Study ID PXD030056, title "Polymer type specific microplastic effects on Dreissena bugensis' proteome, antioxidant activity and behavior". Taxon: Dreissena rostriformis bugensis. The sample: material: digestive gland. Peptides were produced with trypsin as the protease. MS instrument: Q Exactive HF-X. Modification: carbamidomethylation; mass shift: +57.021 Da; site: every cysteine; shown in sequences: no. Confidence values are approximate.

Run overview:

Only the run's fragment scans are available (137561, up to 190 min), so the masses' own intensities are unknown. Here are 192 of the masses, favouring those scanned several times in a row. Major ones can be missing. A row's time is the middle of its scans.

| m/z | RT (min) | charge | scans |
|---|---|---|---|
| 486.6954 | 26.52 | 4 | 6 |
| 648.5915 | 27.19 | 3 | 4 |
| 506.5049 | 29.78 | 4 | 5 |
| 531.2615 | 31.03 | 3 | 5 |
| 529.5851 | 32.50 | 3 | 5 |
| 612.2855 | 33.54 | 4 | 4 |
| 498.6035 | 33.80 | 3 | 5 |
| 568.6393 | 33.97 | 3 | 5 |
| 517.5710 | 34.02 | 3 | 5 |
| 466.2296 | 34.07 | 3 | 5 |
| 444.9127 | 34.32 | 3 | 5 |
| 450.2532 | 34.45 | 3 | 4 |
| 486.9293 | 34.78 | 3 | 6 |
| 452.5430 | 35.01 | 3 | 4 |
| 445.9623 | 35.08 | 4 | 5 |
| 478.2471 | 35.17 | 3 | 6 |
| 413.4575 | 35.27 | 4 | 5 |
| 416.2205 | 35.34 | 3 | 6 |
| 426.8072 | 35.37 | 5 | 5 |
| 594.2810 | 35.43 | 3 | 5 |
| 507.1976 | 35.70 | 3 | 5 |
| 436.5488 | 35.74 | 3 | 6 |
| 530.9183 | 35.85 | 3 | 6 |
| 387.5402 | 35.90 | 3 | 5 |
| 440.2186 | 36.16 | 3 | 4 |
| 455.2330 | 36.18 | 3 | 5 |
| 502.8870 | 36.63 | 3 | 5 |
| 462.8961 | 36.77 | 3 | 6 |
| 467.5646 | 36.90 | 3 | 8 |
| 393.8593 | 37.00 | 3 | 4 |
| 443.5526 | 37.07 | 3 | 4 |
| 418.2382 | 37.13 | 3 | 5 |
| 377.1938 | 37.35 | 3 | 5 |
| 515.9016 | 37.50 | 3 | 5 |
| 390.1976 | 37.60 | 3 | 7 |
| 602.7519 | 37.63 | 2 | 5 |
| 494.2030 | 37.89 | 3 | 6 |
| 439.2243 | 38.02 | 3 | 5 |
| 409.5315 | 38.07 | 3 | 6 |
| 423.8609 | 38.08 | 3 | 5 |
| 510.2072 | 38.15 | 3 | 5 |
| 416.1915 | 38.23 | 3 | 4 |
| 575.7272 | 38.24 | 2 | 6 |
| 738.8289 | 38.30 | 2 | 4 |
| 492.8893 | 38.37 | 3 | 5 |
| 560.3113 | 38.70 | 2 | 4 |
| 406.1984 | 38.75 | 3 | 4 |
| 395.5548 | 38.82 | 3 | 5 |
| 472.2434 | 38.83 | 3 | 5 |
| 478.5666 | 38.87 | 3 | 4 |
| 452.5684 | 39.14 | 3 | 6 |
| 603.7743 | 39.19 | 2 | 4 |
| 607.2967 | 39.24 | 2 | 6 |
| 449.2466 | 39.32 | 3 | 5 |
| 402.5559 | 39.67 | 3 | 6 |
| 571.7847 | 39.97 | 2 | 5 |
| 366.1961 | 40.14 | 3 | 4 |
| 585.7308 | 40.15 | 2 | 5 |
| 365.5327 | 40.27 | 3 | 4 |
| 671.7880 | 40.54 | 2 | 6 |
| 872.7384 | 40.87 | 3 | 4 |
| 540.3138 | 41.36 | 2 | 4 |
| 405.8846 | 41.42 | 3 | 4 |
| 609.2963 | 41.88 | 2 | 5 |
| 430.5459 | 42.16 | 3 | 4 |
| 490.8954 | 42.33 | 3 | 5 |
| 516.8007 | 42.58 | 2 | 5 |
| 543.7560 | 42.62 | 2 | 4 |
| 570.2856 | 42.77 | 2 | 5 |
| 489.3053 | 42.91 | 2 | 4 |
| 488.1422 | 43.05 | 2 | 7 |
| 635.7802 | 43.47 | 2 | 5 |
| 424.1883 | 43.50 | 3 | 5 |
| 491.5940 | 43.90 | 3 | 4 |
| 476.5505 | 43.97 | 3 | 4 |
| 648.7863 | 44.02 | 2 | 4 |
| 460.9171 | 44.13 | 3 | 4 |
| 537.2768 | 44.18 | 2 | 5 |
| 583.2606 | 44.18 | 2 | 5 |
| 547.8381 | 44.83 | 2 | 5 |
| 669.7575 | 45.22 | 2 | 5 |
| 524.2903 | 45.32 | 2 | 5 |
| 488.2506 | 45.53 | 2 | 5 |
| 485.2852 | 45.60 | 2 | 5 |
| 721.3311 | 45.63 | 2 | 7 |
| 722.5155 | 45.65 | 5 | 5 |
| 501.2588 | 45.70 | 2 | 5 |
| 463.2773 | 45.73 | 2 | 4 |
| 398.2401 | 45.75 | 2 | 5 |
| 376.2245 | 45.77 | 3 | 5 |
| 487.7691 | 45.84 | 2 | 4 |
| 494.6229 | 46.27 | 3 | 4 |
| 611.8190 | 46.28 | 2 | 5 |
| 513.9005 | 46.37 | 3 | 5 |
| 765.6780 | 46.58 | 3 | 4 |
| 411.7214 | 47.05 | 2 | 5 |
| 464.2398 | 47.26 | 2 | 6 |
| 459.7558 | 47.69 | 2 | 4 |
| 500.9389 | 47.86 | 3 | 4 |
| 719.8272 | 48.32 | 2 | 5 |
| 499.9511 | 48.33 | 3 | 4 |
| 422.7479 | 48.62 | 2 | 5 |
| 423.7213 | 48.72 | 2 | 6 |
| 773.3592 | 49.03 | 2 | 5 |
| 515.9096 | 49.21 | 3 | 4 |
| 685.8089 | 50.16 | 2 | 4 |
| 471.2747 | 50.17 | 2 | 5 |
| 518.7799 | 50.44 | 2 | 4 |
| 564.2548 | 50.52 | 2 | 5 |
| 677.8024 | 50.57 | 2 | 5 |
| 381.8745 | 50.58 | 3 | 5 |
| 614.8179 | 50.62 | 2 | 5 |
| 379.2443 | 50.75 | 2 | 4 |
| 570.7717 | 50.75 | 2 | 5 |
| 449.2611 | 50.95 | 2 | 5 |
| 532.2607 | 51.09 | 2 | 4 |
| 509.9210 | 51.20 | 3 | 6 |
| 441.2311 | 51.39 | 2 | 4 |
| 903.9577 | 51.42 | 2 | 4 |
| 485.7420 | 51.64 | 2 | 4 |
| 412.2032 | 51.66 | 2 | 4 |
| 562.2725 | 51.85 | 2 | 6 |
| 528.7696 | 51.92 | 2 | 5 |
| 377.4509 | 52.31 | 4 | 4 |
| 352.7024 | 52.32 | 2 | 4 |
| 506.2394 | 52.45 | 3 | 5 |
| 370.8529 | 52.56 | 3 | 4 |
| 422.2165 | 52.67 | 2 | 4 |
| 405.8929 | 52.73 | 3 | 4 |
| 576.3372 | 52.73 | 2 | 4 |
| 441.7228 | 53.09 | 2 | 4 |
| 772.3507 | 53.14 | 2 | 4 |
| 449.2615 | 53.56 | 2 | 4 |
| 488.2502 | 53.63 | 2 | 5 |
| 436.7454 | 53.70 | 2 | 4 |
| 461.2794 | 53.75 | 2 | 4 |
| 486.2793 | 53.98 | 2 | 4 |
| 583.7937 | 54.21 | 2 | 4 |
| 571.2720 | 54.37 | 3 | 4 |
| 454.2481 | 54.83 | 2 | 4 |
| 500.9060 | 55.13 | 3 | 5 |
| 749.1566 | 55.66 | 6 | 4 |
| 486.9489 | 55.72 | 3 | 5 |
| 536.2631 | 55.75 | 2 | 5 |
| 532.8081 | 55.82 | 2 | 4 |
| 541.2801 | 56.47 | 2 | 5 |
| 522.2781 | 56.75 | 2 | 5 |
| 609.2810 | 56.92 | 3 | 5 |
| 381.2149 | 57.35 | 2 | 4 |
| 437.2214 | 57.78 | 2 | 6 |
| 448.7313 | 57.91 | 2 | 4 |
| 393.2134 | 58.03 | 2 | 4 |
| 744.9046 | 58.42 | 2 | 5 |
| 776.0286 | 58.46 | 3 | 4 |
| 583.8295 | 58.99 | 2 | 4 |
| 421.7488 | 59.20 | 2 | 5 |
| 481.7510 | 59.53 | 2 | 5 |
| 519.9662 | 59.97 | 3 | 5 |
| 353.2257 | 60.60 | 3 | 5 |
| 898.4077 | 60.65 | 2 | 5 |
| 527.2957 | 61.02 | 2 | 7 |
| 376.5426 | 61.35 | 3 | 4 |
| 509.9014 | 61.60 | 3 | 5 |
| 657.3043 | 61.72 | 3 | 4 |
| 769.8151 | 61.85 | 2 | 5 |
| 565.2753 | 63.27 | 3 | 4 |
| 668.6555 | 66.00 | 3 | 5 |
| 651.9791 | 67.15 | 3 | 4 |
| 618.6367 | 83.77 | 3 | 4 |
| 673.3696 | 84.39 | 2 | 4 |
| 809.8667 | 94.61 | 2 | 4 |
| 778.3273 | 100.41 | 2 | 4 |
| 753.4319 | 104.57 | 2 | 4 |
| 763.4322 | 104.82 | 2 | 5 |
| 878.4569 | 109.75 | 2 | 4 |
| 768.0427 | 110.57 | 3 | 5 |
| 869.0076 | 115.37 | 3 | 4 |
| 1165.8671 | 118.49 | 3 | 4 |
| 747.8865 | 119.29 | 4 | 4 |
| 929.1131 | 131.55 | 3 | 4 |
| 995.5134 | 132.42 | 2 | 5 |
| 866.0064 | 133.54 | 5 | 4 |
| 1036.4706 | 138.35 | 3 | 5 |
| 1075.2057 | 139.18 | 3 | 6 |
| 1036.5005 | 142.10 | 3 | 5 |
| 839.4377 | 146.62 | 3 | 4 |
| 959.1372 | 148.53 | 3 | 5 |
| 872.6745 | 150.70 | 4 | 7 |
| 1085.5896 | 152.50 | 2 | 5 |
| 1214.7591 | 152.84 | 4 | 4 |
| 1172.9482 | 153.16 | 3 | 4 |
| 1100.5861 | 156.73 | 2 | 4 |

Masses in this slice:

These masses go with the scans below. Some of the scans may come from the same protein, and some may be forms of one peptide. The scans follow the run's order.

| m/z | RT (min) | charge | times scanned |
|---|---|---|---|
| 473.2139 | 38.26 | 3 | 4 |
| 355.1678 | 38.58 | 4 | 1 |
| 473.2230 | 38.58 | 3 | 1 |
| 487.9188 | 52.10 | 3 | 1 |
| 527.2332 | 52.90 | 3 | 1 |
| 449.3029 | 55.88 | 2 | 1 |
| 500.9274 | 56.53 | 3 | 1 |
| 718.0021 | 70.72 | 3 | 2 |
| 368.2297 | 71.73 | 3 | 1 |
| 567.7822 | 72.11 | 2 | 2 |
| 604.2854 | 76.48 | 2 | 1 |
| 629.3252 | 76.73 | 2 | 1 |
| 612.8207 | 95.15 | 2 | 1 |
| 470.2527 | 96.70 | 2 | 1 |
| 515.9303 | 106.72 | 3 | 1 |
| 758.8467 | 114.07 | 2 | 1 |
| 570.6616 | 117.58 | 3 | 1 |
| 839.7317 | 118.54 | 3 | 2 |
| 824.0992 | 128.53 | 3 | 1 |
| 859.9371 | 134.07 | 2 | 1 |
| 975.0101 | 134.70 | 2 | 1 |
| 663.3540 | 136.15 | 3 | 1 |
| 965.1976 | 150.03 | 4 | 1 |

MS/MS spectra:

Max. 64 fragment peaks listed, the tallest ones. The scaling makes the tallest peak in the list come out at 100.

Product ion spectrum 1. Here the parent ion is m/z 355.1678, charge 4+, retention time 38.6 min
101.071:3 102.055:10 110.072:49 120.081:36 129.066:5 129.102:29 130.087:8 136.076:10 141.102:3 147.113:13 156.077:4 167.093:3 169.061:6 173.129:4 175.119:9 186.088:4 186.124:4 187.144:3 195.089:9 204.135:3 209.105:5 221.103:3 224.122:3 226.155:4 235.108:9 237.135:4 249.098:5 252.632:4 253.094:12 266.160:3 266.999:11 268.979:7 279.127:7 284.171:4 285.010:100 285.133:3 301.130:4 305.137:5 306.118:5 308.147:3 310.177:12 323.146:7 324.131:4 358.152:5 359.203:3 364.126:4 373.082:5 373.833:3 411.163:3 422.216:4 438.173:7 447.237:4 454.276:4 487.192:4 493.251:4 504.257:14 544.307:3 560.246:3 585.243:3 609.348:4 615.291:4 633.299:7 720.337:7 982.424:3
Best candidate: LGQHDFSEGHYK [firm]
Source protein: EF-hand domain-containing protein (DPMN_181671, A0A9D4I4M4, Dreissena polymorpha)
Assignments: [(147.113, "y1"), (310.177, "y2"), (447.237, "y3"), (224.122, "y3++"), (504.257, "y4"), (252.632, "y4++"), (633.299, "y5"), (720.337, "y6"), (982.424, "y8"), (560.246, "y9++"), (373.833, "y9+++"), (129.102, "y1-H2O"), (130.087, "y1-NH3"), (615.291, "y5-H2O"), (308.147, "y5-H2O++"), (306.118, "internal EGH-H2O"), (323.146, "internal GQH"), (324.131, "internal EGH"), (358.152, "internal GHY"), (411.163, "internal SEGH"), (438.173, "internal GQHD"), (487.192, "internal HDFS"), (101.071, "immonium Q"), (102.055, "immonium E"), (110.072, "immonium H"), (120.081, "immonium F"), (136.076, "immonium Y")]

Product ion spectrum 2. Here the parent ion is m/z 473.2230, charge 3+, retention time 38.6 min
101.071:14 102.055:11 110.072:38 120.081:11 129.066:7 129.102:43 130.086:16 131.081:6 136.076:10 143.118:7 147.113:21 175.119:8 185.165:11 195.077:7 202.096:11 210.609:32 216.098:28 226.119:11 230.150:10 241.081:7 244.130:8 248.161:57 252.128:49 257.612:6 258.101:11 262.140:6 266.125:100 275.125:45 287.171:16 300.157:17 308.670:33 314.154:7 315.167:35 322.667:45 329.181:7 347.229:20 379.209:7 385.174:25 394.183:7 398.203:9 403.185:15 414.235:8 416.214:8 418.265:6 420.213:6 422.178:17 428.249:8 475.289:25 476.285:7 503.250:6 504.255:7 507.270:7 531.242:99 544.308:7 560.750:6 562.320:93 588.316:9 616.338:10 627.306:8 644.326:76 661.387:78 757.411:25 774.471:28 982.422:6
Same neutral mass as scan 1, in a different charge state and at about the same time. Shared peaks include scan 1's y1, y4 and y8.
Best candidate: LGQHDFSEGHYK [good]
Source protein: EF-hand domain-containing protein (DPMN_181671, A0A9D4I4M4, Dreissena polymorpha)
Assignments: [(147.113, "y1"), (504.255, "y4"), (982.422, "y8"), (129.102, "y1-H2O"), (130.086, "y1-NH3"), (143.118, "a2"), (101.071, "immonium Q"), (102.055, "immonium E"), (110.072, "immonium H"), (120.081, "immonium F"), (136.076, "immonium Y")]
Likely co-fragmented peptide: HHQQLLVSGAVTK (3+, m/z 473.27): y2 248.161, b2 275.125, y3 347.229, b3 403.185, y4 418.265, y5 475.289, b4 531.242, y6 562.320, b5 644.326, y7 661.387, b6 757.411, y8 774.471

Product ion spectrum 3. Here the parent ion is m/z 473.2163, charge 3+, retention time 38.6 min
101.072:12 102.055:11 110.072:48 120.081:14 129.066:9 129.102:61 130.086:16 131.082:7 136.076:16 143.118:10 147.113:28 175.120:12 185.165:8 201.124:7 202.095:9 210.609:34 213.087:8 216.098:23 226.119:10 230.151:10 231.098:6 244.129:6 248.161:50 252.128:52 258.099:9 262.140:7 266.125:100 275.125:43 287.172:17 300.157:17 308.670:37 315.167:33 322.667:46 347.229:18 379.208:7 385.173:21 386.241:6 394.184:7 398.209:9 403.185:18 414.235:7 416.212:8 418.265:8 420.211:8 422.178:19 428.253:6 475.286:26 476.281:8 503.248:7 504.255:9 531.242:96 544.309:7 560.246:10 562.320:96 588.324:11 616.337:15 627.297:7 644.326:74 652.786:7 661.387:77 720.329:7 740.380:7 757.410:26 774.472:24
Same neutral mass as scan 1, in a different charge state and at about the same time. The peaks in common include scan 1's y1, y4, y6 and y9++.
Best candidate: LGQHDFSEGHYK [good]
Source protein: EF-hand domain-containing protein (DPMN_181671, A0A9D4I4M4, Dreissena polymorpha)
Assignments: [(147.113, "y1"), (504.255, "y4"), (720.329, "y6"), (560.246, "y9++"), (652.786, "y11++"), (129.102, "y1-H2O"), (130.086, "y1-NH3"), (143.118, "a2"), (101.072, "immonium Q"), (102.055, "immonium E"), (110.072, "immonium H"), (120.081, "immonium F"), (136.076, "immonium Y")]
Likely co-fragmented peptide: HHQQLLVSGAVTK (3+, m/z 473.27): y2 248.161, b2 275.125, y3 347.229, b3 403.185, y4 418.265, y5 475.286, b4 531.242, y6 562.320, b5 644.326, y7 661.387, b6 757.410, y8 774.472

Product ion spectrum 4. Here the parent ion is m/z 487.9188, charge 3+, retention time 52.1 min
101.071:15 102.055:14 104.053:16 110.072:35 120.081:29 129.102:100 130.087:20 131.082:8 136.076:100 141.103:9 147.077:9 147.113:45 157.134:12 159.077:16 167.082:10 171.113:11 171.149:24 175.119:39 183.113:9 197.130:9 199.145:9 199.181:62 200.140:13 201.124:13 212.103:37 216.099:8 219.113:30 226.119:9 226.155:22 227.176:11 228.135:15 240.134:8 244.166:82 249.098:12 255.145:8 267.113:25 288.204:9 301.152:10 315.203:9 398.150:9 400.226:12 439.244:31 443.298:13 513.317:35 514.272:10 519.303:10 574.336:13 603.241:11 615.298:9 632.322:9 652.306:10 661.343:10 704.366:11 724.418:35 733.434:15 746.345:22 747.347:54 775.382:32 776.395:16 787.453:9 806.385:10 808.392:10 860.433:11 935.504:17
Best candidate: YMEHLNVMAKPK picked at isotope +1 [firm]
Source protein: Roc domain-containing protein (DPMN_051576, A0A9D4HM94, Dreissena polymorpha)
Assignments: [(147.113, "y1"), (244.166, "y2"), (443.298, "y4"), (574.336, "y5"), (787.453, "y7"), (519.303, "y9++"), (129.102, "y1-H2O"), (130.087, "y1-NH3"), (226.155, "y2-H2O"), (267.113, "a2"), (398.150, "internal MEH"), (102.055, "immonium E"), (104.053, "immonium M"), (110.072, "immonium H"), (136.076, "immonium Y")]

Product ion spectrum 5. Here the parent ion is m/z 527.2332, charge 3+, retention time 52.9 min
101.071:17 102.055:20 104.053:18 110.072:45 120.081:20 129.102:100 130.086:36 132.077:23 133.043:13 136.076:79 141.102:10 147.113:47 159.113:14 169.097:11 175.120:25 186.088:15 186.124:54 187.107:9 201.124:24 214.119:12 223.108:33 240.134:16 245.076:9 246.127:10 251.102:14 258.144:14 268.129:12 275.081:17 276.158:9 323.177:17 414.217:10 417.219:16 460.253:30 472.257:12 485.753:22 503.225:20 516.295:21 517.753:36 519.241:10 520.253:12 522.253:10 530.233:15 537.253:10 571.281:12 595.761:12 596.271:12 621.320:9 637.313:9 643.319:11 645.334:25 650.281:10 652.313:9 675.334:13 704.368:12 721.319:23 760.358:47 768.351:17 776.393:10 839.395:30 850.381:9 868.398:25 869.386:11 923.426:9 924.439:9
Best candidate: NCIGQHFAMNEEK picked at isotope +2 [firm]
Source protein: Cytochrome P450 (DPMN_043172, A0A9D4HZE7, Dreissena polymorpha)
Assignments: [(147.113, "y1"), (276.158, "y2"), (519.241, "y4"), (650.281, "y5"), (721.319, "y6"), (868.398, "y7"), (503.225, "y8++"), (595.761, "y10++"), (652.313, "y11++"), (275.081, "b2"), (530.233, "b9++"), (129.102, "y1-H2O"), (130.086, "y1-NH3"), (258.144, "y2-H2O"), (850.381, "y7-H2O"), (101.071, "immonium Q"), (102.055, "immonium E"), (104.053, "immonium M"), (110.072, "immonium H"), (120.081, "immonium F"), (133.043, "immonium C(cam)")]

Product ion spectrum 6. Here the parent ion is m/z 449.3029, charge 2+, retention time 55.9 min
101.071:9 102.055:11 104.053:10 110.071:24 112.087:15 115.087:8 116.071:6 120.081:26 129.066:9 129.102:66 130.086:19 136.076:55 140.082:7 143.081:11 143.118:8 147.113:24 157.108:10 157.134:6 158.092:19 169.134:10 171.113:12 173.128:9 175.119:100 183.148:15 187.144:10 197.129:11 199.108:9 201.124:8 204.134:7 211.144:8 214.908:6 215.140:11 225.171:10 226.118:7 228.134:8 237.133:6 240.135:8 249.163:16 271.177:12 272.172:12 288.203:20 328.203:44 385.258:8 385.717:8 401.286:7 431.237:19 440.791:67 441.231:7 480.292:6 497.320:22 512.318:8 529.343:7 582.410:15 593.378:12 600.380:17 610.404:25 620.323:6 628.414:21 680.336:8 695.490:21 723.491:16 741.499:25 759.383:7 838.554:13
Best candidate: RLVQLLR [firm]
Source protein: EF-hand domain-containing protein (DPMN_181671, A0A9D4I4M4, Dreissena polymorpha)
Assignments: [(175.119, "y1"), (288.203, "y2"), (401.286, "y3"), (529.343, "y4"), (628.414, "y5"), (741.499, "y6"), (497.320, "b4"), (249.163, "b4++"), (610.404, "b5"), (723.491, "b6"), (157.108, "y1-H2O"), (158.092, "y1-NH3"), (271.177, "y2-NH3"), (512.318, "y4-NH3"), (480.292, "b4-NH3"), (593.378, "b5-NH3"), (582.410, "a5"), (695.490, "a6"), (440.791, "prec-NH3++"), (101.071, "immonium Q"), (112.087, "immonium R-NH3")]

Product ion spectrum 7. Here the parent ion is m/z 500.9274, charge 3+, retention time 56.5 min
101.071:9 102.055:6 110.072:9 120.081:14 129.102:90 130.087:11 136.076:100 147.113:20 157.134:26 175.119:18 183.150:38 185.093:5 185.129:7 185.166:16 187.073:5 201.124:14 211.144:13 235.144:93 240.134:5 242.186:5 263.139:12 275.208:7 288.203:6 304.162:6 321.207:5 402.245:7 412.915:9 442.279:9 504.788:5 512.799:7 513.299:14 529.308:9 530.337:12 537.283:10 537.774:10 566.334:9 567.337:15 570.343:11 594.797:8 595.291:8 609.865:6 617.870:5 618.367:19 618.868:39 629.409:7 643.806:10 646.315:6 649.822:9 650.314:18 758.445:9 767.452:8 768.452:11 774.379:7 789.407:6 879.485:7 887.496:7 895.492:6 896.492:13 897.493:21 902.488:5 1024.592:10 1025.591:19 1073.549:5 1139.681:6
Best candidate: ALQDGEEEVKNIR [firm]
Source protein: Roc domain-containing protein (DPMN_051576, A0A9D4HM94, Dreissena polymorpha)
Assignments: [(175.119, "y1"), (288.203, "y2"), (402.245, "y3"), (530.337, "y4"), (629.409, "y5"), (758.445, "y6"), (887.496, "y7"), (1073.549, "y9"), (537.283, "y9++"), (594.797, "y10++"), (185.129, "b2"), (649.822, "y11-H2O++"), (650.314, "y11-NH3++"), (157.134, "a2"), (101.071, "immonium Q"), (102.055, "immonium E")]

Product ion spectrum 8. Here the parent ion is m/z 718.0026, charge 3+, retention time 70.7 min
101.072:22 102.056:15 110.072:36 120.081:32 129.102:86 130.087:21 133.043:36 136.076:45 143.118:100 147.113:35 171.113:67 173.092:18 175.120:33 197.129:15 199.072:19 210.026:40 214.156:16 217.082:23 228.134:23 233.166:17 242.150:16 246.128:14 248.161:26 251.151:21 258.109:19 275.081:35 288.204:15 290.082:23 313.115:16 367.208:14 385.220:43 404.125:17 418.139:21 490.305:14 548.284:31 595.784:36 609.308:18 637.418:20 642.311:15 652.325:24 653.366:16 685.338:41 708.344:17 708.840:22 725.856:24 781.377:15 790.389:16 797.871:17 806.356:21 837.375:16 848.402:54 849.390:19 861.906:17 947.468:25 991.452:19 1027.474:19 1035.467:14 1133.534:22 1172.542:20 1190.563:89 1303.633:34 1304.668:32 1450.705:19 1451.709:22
Best candidate: no peptide assigned

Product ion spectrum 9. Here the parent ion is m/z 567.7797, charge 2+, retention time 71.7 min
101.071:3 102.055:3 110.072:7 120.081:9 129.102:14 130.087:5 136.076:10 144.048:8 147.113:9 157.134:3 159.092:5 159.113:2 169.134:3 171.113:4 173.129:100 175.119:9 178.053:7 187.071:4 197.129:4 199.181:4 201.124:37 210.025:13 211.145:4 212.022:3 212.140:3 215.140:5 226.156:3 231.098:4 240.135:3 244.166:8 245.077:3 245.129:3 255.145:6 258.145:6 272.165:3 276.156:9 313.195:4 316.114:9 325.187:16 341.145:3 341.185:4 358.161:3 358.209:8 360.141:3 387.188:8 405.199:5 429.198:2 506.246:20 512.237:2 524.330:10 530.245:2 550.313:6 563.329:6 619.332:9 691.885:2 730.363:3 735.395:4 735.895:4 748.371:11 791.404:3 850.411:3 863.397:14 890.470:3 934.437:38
Best candidate: SLADEITEEK [firm]
Source protein: Roc domain-containing protein (DPMN_051576, A0A9D4HM94, Dreissena polymorpha)
Assignments: [(147.113, "y1"), (276.156, "y2"), (405.199, "y3"), (506.246, "y4"), (619.332, "y5"), (748.371, "y6"), (863.397, "y7"), (934.437, "y8"), (201.124, "b2"), (387.188, "b4"), (730.363, "b7"), (129.102, "y1-H2O"), (130.087, "y1-NH3"), (258.145, "y2-H2O"), (173.129, "a2"), (244.166, "a3"), (187.071, "internal AD"), (197.129, "internal IT-H2O"), (215.140, "internal IT"), (231.098, "internal TE"), (245.077, "internal DE"), (316.114, "internal ADE"), (358.161, "internal DEI"), (360.141, "internal TEE"), (429.198, "internal LADE"), (102.055, "immonium E")]

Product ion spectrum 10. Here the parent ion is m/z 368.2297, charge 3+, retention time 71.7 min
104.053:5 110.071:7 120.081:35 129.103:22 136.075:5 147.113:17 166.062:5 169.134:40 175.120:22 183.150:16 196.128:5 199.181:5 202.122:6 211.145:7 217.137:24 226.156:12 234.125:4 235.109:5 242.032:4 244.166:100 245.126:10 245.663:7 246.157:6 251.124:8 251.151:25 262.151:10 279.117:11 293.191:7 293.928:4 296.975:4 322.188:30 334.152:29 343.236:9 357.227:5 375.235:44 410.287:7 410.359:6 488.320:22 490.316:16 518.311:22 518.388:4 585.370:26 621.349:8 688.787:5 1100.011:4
Best candidate: LHAPVPILSR [firm]
Source protein: Cytochrome P450 (DPMN_043172, A0A9D4HZE7, Dreissena polymorpha)
Assignments: [(175.120, "y1"), (262.151, "y2"), (375.235, "y3"), (488.320, "y4"), (585.370, "y5"), (293.191, "y5++"), (251.151, "b2"), (322.188, "b3"), (518.311, "b5"), (245.126, "y2-NH3"), (357.227, "y3-H2O"), (490.316, "a5"), (110.071, "immonium H")]

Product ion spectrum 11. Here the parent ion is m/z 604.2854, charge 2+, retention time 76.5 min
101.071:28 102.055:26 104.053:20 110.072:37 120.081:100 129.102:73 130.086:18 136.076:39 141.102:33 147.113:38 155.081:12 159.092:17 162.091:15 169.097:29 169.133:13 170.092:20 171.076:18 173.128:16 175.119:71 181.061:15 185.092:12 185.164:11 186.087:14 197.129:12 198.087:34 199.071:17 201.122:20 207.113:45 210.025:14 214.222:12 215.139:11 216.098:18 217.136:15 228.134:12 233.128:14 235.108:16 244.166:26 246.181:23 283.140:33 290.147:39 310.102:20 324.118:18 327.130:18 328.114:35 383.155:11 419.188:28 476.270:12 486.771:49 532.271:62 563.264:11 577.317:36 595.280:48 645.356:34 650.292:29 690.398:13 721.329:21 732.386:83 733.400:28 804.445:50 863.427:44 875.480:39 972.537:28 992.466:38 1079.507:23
Best candidate: QSEMSILEDR [firm]
Source protein: EF-hand domain-containing protein (DPMN_181671, A0A9D4I4M4, Dreissena polymorpha)
Assignments: [(175.119, "y1"), (290.147, "y2"), (419.188, "y3"), (532.271, "y4"), (645.356, "y5"), (732.386, "y6"), (863.427, "y7"), (992.466, "y8"), (1079.507, "y9"), (216.098, "b2"), (198.087, "b2-H2O"), (199.071, "b2-NH3"), (327.130, "b3-H2O"), (328.114, "b3-NH3"), (101.071, "a1"), (595.280, "prec-H2O++"), (102.055, "immonium E"), (104.053, "immonium M")]

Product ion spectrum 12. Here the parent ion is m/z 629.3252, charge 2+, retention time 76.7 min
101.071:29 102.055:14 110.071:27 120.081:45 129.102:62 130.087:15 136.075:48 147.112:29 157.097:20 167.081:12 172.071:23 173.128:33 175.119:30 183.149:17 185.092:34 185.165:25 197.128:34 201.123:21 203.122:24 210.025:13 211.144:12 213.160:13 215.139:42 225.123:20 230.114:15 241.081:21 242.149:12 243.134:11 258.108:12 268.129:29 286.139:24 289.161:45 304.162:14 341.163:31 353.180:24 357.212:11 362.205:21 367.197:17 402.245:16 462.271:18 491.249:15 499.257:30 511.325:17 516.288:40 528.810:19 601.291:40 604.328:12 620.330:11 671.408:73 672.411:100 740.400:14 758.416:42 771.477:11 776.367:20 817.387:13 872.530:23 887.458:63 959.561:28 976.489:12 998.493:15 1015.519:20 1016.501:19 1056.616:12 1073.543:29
Best candidate: ELQEELNIGGR [firm]
Source protein: Cytochrome P450 (DPMN_043172, A0A9D4HZE7, Dreissena polymorpha)
Assignments: [(175.119, "y1"), (289.161, "y3"), (402.245, "y4"), (516.288, "y5"), (758.416, "y7"), (887.458, "y8"), (1015.519, "y9"), (243.134, "b2"), (740.400, "y7-H2O"), (998.493, "y9-NH3"), (225.123, "b2-H2O"), (353.180, "b3-H2O"), (102.055, "a1"), (215.139, "a2"), (101.071, "immonium Q")]

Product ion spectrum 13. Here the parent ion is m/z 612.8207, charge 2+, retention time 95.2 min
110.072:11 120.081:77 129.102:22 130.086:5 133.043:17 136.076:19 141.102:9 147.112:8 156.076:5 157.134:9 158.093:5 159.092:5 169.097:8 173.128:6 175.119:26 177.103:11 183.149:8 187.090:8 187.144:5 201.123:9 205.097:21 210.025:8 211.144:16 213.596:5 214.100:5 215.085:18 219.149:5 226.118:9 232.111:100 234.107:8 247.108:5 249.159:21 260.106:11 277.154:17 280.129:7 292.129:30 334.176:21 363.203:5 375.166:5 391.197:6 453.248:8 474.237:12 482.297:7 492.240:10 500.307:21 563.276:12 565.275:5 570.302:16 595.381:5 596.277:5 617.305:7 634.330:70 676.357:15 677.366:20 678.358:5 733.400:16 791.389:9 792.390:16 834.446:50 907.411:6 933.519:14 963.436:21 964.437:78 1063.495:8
Best candidate: SGFVTVPQFSR [firm]
Source protein: EF-hand domain-containing protein (DPMN_181671, A0A9D4I4M4, Dreissena polymorpha)
Assignments: [(175.119, "y1"), (634.330, "y5"), (733.400, "y6"), (834.446, "y7"), (933.519, "y8"), (292.129, "b3"), (391.197, "b4"), (492.240, "b5"), (158.093, "y1-NH3"), (617.305, "y5-NH3"), (474.237, "b5-H2O"), (363.203, "a4"), (120.081, "immonium F")]
Likely co-fragmented peptide: CVGDDIAWMR (2+, m/z 611.77): b2 260.106, y4 563.276, y5 676.357, y6 791.389, y8 963.436

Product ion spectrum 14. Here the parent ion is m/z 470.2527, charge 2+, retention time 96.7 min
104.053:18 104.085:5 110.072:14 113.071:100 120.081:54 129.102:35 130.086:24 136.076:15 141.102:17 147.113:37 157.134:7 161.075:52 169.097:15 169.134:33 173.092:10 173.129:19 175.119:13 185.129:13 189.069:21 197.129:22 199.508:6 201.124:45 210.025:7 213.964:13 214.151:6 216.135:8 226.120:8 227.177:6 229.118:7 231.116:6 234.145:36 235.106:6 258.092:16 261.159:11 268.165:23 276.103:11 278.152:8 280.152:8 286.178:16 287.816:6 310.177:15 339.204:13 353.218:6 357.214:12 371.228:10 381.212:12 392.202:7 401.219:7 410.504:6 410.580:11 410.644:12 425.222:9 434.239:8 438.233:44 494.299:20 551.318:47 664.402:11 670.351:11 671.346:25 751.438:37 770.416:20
Best candidate: GMSLLGFSK [firm]
Source protein: EF-hand domain-containing protein (DPMN_181671, A0A9D4I4M4, Dreissena polymorpha)
Assignments: [(147.113, "y1"), (234.145, "y2"), (381.212, "y3"), (438.233, "y4"), (551.318, "y5"), (664.402, "y6"), (751.438, "y7"), (189.069, "b2"), (276.103, "b3"), (129.102, "y1-H2O"), (130.086, "y1-NH3"), (216.135, "y2-H2O"), (258.092, "b3-H2O"), (161.075, "a2"), (371.228, "internal SLLG"), (104.053, "immonium M"), (120.081, "immonium F")]

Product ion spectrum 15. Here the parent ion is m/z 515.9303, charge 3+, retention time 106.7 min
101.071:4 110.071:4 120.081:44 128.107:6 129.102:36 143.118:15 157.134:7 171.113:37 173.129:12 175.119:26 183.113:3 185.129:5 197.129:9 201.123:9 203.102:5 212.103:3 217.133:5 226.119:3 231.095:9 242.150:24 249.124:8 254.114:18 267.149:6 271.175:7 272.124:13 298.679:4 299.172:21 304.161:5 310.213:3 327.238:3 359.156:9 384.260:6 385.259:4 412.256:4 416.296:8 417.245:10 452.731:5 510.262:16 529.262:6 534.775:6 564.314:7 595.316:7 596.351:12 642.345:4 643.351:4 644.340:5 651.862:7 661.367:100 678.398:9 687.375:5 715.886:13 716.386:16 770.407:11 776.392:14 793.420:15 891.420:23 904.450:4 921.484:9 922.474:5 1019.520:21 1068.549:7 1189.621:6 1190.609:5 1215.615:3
Best candidate: VTEFFQDFDKLR picked at isotope +1 [firm]
Source protein: EF-hand domain-containing protein (DPMN_181671, A0A9D4I4M4, Dreissena polymorpha)
Assignments: [(175.119, "y1"), (416.296, "y3"), (678.398, "y5"), (793.420, "y6"), (921.484, "y7"), (1068.549, "y8"), (534.775, "y8++"), (1215.615, "y9"), (201.123, "b2"), (271.175, "y2-NH3"), (661.367, "y5-NH3"), (776.392, "y6-NH3"), (904.450, "y7-NH3"), (452.731, "y7-NH3++"), (183.113, "b2-H2O"), (173.129, "a2"), (101.071, "immonium Q"), (120.081, "immonium F")]

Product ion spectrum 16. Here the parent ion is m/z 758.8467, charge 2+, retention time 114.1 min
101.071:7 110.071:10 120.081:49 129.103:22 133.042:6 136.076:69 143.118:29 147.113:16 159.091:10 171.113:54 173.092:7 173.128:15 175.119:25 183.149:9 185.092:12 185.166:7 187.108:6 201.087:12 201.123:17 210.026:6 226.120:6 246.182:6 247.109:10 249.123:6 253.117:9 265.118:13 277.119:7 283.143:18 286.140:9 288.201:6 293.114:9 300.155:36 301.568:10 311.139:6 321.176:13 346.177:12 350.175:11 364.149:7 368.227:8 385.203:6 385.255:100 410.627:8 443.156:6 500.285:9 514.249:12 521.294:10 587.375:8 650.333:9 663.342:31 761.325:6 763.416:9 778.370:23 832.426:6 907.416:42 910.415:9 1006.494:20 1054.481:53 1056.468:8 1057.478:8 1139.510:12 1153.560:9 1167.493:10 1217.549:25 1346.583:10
Best candidate: VAEYFEDYDPLR [good]
Source protein: EF-hand domain-containing protein (DPMN_181671, A0A9D4I4M4, Dreissena polymorpha)
Assignments: [(175.119, "y1"), (288.201, "y2"), (385.255, "y3"), (500.285, "y4"), (663.342, "y5"), (778.370, "y6"), (907.416, "y7"), (1054.481, "y8"), (1217.549, "y9"), (1346.583, "y10"), (171.113, "b2"), (300.155, "b3"), (368.227, "y3-NH3"), (143.118, "a2"), (173.092, "internal AE-CO"), (201.087, "internal AE"), (249.123, "internal FE-CO"), (265.118, "internal EY-CO"), (277.119, "internal FE"), (283.143, "internal YF-CO"), (293.114, "internal EY"), (311.139, "internal YF"), (364.149, "internal AEY"), (120.081, "immonium F"), (136.076, "immonium Y")]

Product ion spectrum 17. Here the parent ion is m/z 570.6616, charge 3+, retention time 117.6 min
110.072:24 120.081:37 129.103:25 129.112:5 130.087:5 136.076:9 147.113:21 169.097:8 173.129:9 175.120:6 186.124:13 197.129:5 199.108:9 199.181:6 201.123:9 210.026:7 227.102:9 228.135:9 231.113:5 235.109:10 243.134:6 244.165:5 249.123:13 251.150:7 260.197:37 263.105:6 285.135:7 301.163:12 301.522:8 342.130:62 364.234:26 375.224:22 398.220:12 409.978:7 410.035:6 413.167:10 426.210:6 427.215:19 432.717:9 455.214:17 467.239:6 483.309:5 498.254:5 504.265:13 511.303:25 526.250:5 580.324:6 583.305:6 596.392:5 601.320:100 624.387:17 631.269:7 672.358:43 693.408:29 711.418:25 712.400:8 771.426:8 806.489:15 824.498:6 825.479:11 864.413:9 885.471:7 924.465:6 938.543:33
Best candidate: ILHFLSLNVAPEDLK picked at isotope +1 [firm]
Source protein: EF-hand domain-containing protein (DPMN_181671, A0A9D4I4M4, Dreissena polymorpha)
Assignments: [(147.113, "y1"), (260.197, "y2"), (375.224, "y3"), (504.265, "y4"), (601.320, "y5"), (301.163, "y5++"), (672.358, "y6"), (771.426, "y7"), (885.471, "y8"), (364.234, "b3"), (511.303, "b4"), (624.387, "b5"), (711.418, "b6"), (824.498, "b7"), (938.543, "b8"), (129.103, "y1-H2O"), (130.087, "y1-NH3"), (583.305, "y5-H2O"), (693.408, "b6-H2O"), (806.489, "b7-H2O"), (199.181, "a2"), (483.309, "a4"), (596.392, "a5"), (169.097, "internal AP"), (173.129, "internal LS-CO"), (199.108, "internal PE-CO"), (201.123, "internal LS"), (227.102, "internal PE"), (228.135, "internal LN"), (251.150, "internal LH"), (285.135, "internal HF"), (342.130, "internal PED"), (398.220, "internal LHF"), (413.167, "internal APED"), (455.214, "internal PEDL"), (110.072, "immonium H"), (120.081, "immonium F")]

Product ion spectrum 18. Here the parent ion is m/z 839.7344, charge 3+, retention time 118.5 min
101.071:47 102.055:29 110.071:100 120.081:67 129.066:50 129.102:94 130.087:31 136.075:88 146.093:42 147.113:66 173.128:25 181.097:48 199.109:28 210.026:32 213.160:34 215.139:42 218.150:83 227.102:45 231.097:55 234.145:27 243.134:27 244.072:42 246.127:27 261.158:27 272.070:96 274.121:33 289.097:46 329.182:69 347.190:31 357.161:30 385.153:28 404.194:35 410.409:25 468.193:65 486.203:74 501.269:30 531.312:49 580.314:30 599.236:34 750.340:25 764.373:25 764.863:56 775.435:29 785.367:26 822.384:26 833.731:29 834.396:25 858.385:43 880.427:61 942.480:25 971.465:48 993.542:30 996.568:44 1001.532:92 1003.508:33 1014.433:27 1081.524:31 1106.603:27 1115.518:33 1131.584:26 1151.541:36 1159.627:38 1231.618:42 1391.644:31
Best candidate: QCLTMLELHCTEPEMIALEAK [firm]
Source protein: EF-hand domain-containing protein (DPMN_181671, A0A9D4I4M4, Dreissena polymorpha)
Assignments: [(147.113, "y1"), (218.150, "y2"), (347.190, "y3"), (531.312, "y5"), (775.435, "y7"), (1001.532, "y9"), (501.269, "y9++"), (1231.618, "y11"), (1391.644, "y12"), (764.863, "y13++"), (942.480, "y16++"), (289.097, "b2"), (129.102, "y1-H2O"), (130.087, "y1-NH3"), (329.182, "y3-H2O"), (272.070, "b2-NH3"), (385.153, "b3-NH3"), (486.203, "b4-NH3"), (858.385, "b7-H2O"), (971.465, "b8-H2O"), (101.071, "a1"), (833.731, "prec-H2O+++"), (199.109, "internal EP-CO"), (215.139, "internal LT"), (227.102, "internal EP"), (231.097, "internal TE"), (243.134, "internal LE"), (246.127, "internal CL-CO"), (274.121, "internal CL"), (102.055, "immonium E"), (110.071, "immonium H")]

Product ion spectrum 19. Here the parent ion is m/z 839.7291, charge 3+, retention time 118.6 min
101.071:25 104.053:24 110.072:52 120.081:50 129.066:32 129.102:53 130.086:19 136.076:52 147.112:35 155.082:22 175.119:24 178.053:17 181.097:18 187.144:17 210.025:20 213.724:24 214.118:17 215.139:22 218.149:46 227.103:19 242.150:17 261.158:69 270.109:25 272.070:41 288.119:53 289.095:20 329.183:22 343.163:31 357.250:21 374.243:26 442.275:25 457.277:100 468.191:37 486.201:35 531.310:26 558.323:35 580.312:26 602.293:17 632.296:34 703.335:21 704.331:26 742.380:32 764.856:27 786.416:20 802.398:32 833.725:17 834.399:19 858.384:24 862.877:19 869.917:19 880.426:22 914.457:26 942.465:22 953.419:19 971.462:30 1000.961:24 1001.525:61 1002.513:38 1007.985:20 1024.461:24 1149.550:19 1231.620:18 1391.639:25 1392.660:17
The same precursor as scan 18 and at about the same time. Shared peaks include that scan's y1, y2, y5, y9, y11, y12, y13++ and y16++.
Best candidate: QCLTMLELHCTEPEMIALEAK [firm]
Source protein: EF-hand domain-containing protein (DPMN_181671, A0A9D4I4M4, Dreissena polymorpha)
Assignments: [(147.112, "y1"), (218.149, "y2"), (531.310, "y5"), (1001.525, "y9"), (1231.620, "y11"), (1391.639, "y12"), (764.856, "y13++"), (942.465, "y16++"), (1007.985, "y17++"), (289.095, "b2"), (129.102, "y1-H2O"), (130.086, "y1-NH3"), (329.183, "y3-H2O"), (272.070, "b2-NH3"), (486.201, "b4-NH3"), (858.384, "b7-H2O"), (971.462, "b8-H2O"), (862.877, "b14-H2O++"), (101.071, "a1"), (833.725, "prec-H2O+++"), (104.053, "immonium M"), (110.072, "immonium H")]

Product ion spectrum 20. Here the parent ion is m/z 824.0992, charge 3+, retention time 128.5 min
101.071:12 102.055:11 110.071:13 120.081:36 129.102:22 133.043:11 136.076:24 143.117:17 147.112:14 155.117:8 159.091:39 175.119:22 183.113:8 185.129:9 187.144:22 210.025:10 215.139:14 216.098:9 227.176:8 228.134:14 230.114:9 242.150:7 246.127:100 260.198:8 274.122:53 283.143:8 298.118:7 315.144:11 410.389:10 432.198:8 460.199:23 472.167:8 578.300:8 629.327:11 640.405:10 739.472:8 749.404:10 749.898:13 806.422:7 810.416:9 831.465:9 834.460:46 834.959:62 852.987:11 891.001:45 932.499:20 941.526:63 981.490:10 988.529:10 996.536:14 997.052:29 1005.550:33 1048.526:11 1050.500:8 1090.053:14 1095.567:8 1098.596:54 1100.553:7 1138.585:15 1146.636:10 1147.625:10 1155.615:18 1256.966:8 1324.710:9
Best candidate: CLWQTLGIQLTPEQEEIVRR picked at isotope +1 [good]
Source protein: EF-hand domain-containing protein (DPMN_181671, A0A9D4I4M4, Dreissena polymorpha)
Assignments: [(175.119, "y1"), (1155.615, "y9"), (578.300, "y9++"), (749.404, "y12++"), (834.460, "y14++"), (891.001, "y15++"), (941.526, "y16++"), (1005.550, "y17++"), (1098.596, "y18++"), (274.122, "b2"), (460.199, "b3"), (1100.553, "b9"), (1138.585, "y9-NH3"), (996.536, "y17-H2O++"), (997.052, "y17-NH3++"), (1146.636, "y19-NH3++"), (133.043, "a1"), (246.127, "a2"), (432.198, "a3"), (187.144, "internal TL-CO"), (215.139, "internal TL"), (230.114, "internal QT"), (242.150, "internal IQ"), (315.144, "internal WQ"), (101.071, "immonium Q"), (102.055, "immonium E"), (159.091, "immonium W"), (834.959, "y14++ iso1")]

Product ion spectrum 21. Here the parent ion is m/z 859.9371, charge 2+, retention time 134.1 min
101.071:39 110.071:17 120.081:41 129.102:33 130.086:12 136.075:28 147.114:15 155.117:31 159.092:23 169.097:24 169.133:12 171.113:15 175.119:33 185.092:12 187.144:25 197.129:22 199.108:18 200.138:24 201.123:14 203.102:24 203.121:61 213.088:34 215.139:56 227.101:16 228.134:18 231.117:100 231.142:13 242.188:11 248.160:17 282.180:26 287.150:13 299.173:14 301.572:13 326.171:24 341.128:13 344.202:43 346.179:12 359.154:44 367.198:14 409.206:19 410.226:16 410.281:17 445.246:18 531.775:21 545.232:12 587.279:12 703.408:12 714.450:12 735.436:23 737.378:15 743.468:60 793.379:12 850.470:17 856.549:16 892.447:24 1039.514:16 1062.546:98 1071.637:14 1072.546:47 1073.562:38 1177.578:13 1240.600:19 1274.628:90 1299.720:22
Best candidate: VMLTPDPDLNTIFDK [firm]
Source protein: EF-hand domain-containing protein (DPMN_181671, A0A9D4I4M4, Dreissena polymorpha)
Assignments: [(147.114, "y1"), (409.206, "y3"), (737.378, "y6"), (850.470, "y7"), (1062.546, "y9"), (531.775, "y9++"), (1177.578, "y10"), (1274.628, "y11"), (231.117, "b2"), (344.202, "b3"), (445.246, "b4"), (129.102, "y1-H2O"), (130.086, "y1-NH3"), (203.121, "a2"), (326.171, "internal PDL"), (346.179, "internal MLT"), (120.081, "immonium F")]

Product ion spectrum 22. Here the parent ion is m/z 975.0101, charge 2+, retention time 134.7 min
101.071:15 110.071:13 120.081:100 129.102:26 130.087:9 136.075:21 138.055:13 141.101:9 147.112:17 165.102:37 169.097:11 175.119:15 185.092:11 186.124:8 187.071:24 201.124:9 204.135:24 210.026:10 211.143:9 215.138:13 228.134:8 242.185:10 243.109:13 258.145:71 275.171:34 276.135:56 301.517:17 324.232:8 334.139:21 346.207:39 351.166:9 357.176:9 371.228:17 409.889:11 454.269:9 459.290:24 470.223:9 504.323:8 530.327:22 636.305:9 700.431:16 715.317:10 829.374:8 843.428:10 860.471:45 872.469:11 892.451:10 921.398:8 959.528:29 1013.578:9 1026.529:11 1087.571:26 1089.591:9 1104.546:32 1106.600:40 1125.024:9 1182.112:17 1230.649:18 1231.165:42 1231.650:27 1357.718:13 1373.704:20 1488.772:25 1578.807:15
Best candidate: SGIITENQFVCGLALAAGK [firm]
Source protein: EF-hand domain-containing protein (DPMN_181671, A0A9D4I4M4, Dreissena polymorpha)
Assignments: [(147.112, "y1"), (204.135, "y2"), (275.171, "y3"), (346.207, "y4"), (459.290, "y5"), (530.327, "y6"), (700.431, "y8"), (860.471, "y9"), (959.528, "y10"), (1106.600, "y11"), (1578.807, "y15"), (258.145, "b3"), (371.228, "b4"), (843.428, "b8"), (129.102, "y1-H2O"), (130.087, "y1-NH3"), (186.124, "y2-H2O"), (1089.591, "y11-NH3"), (454.269, "b5-H2O"), (215.138, "internal IT"), (243.109, "internal NQ"), (276.135, "internal QF"), (101.071, "immonium Q"), (120.081, "immonium F")]

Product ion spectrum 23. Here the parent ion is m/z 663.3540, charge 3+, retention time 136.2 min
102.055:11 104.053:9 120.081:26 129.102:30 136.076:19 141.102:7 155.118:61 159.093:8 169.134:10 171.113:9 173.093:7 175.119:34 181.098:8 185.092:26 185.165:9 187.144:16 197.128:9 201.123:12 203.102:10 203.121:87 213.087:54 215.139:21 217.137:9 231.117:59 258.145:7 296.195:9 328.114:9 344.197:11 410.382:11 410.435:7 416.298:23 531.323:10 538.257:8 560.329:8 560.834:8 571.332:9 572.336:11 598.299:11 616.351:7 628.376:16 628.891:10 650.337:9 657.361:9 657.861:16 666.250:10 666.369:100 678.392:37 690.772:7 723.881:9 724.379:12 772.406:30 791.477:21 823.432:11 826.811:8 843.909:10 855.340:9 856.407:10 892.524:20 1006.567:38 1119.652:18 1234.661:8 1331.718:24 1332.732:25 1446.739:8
Relative to scan 21, the neutral mass is about 269.18 Da heavier. The peaks in common include that scan's b2 and b3. Shifted by that mass: that scan's y1 to 416.298 (y3 here), y3 to 678.392 (y5 here), y6 to 1006.567 (y8 here), y7 to 1119.652 (y9 here), y9 to 1331.718 (y11 here).
Best candidate: VMLTPDPDLNTIFDKIR [firm]
Source protein: EF-hand domain-containing protein (DPMN_181671, A0A9D4I4M4, Dreissena polymorpha)
Assignments: [(175.119, "y1"), (416.298, "y3"), (531.323, "y4"), (678.392, "y5"), (791.477, "y6"), (892.524, "y7"), (1006.567, "y8"), (1119.652, "y9"), (560.329, "y9++"), (1234.661, "y10"), (1331.718, "y11"), (666.369, "y11++"), (1446.739, "y12"), (723.881, "y12++"), (772.406, "y13++"), (231.117, "b2"), (344.197, "b3"), (657.861, "y11-NH3++"), (203.121, "a2"), (185.092, "internal PD-CO"), (187.144, "internal LT-CO"), (197.128, "internal LT-H2O"), (213.087, "internal PD"), (215.139, "internal LT"), (328.114, "internal DPD"), (104.053, "immonium M"), (120.081, "immonium F"), (560.834, "y9++ iso1"), (724.379, "y12++ iso1"), (1332.732, "y11 iso1")]

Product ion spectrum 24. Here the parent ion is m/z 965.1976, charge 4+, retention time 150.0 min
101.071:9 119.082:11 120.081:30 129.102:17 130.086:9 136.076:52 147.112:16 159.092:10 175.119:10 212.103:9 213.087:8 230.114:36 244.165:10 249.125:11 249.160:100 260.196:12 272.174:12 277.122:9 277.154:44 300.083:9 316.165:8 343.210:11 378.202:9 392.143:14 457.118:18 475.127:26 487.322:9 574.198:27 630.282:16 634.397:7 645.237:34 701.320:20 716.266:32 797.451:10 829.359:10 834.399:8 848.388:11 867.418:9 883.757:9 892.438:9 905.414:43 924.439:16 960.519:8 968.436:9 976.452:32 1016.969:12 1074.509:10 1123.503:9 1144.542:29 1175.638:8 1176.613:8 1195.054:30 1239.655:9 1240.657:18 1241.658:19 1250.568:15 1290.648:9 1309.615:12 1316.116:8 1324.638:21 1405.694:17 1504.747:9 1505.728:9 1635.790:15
Best candidate: FEDPATGDVNYPAFVQAVDKEFVGHTMDDADLSQK picked at isotope +1 [tentative]
Source protein: EF-hand domain-containing protein (DPMN_181671, A0A9D4I4M4, Dreissena polymorpha), if the peptide is right
Assignments: [(147.112, "y1"), (1123.503, "y10"), (968.436, "y17++"), (1324.638, "y24++"), (277.122, "b2"), (392.143, "b3"), (129.102, "y1-H2O"), (130.086, "y1-NH3"), (1316.116, "y24-NH3++"), (1074.509, "b20-NH3++"), (249.125, "a2"), (101.071, "immonium Q"), (120.081, "immonium F"), (136.076, "immonium Y")]

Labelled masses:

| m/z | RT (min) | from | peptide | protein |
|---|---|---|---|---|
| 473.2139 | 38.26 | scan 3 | LGQHDFSEGHYK | EF-hand domain-containing protein (A0A9D4I4M4) |
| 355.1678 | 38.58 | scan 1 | LGQHDFSEGHYK | EF-hand domain-containing protein (A0A9D4I4M4) |
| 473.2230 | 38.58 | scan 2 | LGQHDFSEGHYK | EF-hand domain-containing protein (A0A9D4I4M4) |
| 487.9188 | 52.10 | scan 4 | YMEHLNVMAKPK picked at isotope +1 | Roc domain-containing protein (A0A9D4HM94) |
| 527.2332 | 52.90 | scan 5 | NCIGQHFAMNEEK picked at isotope +2 | Cytochrome P450 (A0A9D4HZE7) |
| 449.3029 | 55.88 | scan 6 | RLVQLLR | EF-hand domain-containing protein (A0A9D4I4M4) |
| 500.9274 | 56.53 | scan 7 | ALQDGEEEVKNIR | Roc domain-containing protein (A0A9D4HM94) |
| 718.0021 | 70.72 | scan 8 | unlabelled | - |
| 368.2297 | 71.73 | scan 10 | LHAPVPILSR | Cytochrome P450 (A0A9D4HZE7) |
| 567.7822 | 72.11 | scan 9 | SLADEITEEK | Roc domain-containing protein (A0A9D4HM94) |
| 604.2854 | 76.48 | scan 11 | QSEMSILEDR | EF-hand domain-containing protein (A0A9D4I4M4) |
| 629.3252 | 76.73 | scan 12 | ELQEELNIGGR | Cytochrome P450 (A0A9D4HZE7) |
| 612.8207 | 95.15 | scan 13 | SGFVTVPQFSR | EF-hand domain-containing protein (A0A9D4I4M4) |
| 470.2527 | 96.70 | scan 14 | GMSLLGFSK | EF-hand domain-containing protein (A0A9D4I4M4) |
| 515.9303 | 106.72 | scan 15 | VTEFFQDFDKLR picked at isotope +1 | EF-hand domain-containing protein (A0A9D4I4M4) |
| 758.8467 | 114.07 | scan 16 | VAEYFEDYDPLR | EF-hand domain-containing protein (A0A9D4I4M4) |
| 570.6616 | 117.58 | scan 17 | ILHFLSLNVAPEDLK picked at isotope +1 | EF-hand domain-containing protein (A0A9D4I4M4) |
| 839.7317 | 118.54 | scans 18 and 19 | QCLTMLELHCTEPEMIALEAK | EF-hand domain-containing protein (A0A9D4I4M4) |
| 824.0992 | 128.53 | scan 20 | CLWQTLGIQLTPEQEEIVRR picked at isotope +1 | EF-hand domain-containing protein (A0A9D4I4M4) |
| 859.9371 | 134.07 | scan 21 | VMLTPDPDLNTIFDK | EF-hand domain-containing protein (A0A9D4I4M4) |
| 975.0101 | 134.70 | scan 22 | SGIITENQFVCGLALAAGK | EF-hand domain-containing protein (A0A9D4I4M4) |
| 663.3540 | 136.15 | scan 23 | VMLTPDPDLNTIFDKIR | EF-hand domain-containing protein (A0A9D4I4M4) |
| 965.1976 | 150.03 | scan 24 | FEDPATGDVNYPAFVQAVDKEFVGHTMDDADLSQK picked at isotope +1 (uncertain) | EF-hand domain-containing protein (A0A9D4I4M4), if the peptide is right |

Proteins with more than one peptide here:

- Scans 1, 2, 3, 6, 11, 13, 14, 15, 16, 17, 18, 19, 20, 21, 22 and 23: 13 peptides of EF-hand domain-containing protein (DPMN_181671, A0A9D4I4M4, Dreissena polymorpha). These scans cover residues 45-87, 147-153, 252-268, 290-308, 423-437, 516-527, 539-559, 667-687 and 789-798 of its 949 residues. Scan 24 may belong here too.
- Scans 4, 7 and 9: 3 peptides of Roc domain-containing protein (DPMN_051576, A0A9D4HM94, Dreissena polymorpha). These scans cover residues 33-42, 151-163 and 628-639 of its 959 residues.
- Scans 5, 10 and 12: 3 peptides of Cytochrome P450 (DPMN_043172, A0A9D4HZE7, Dreissena polymorpha). These scans cover residues 348-368 and 424-436 of its 715 residues.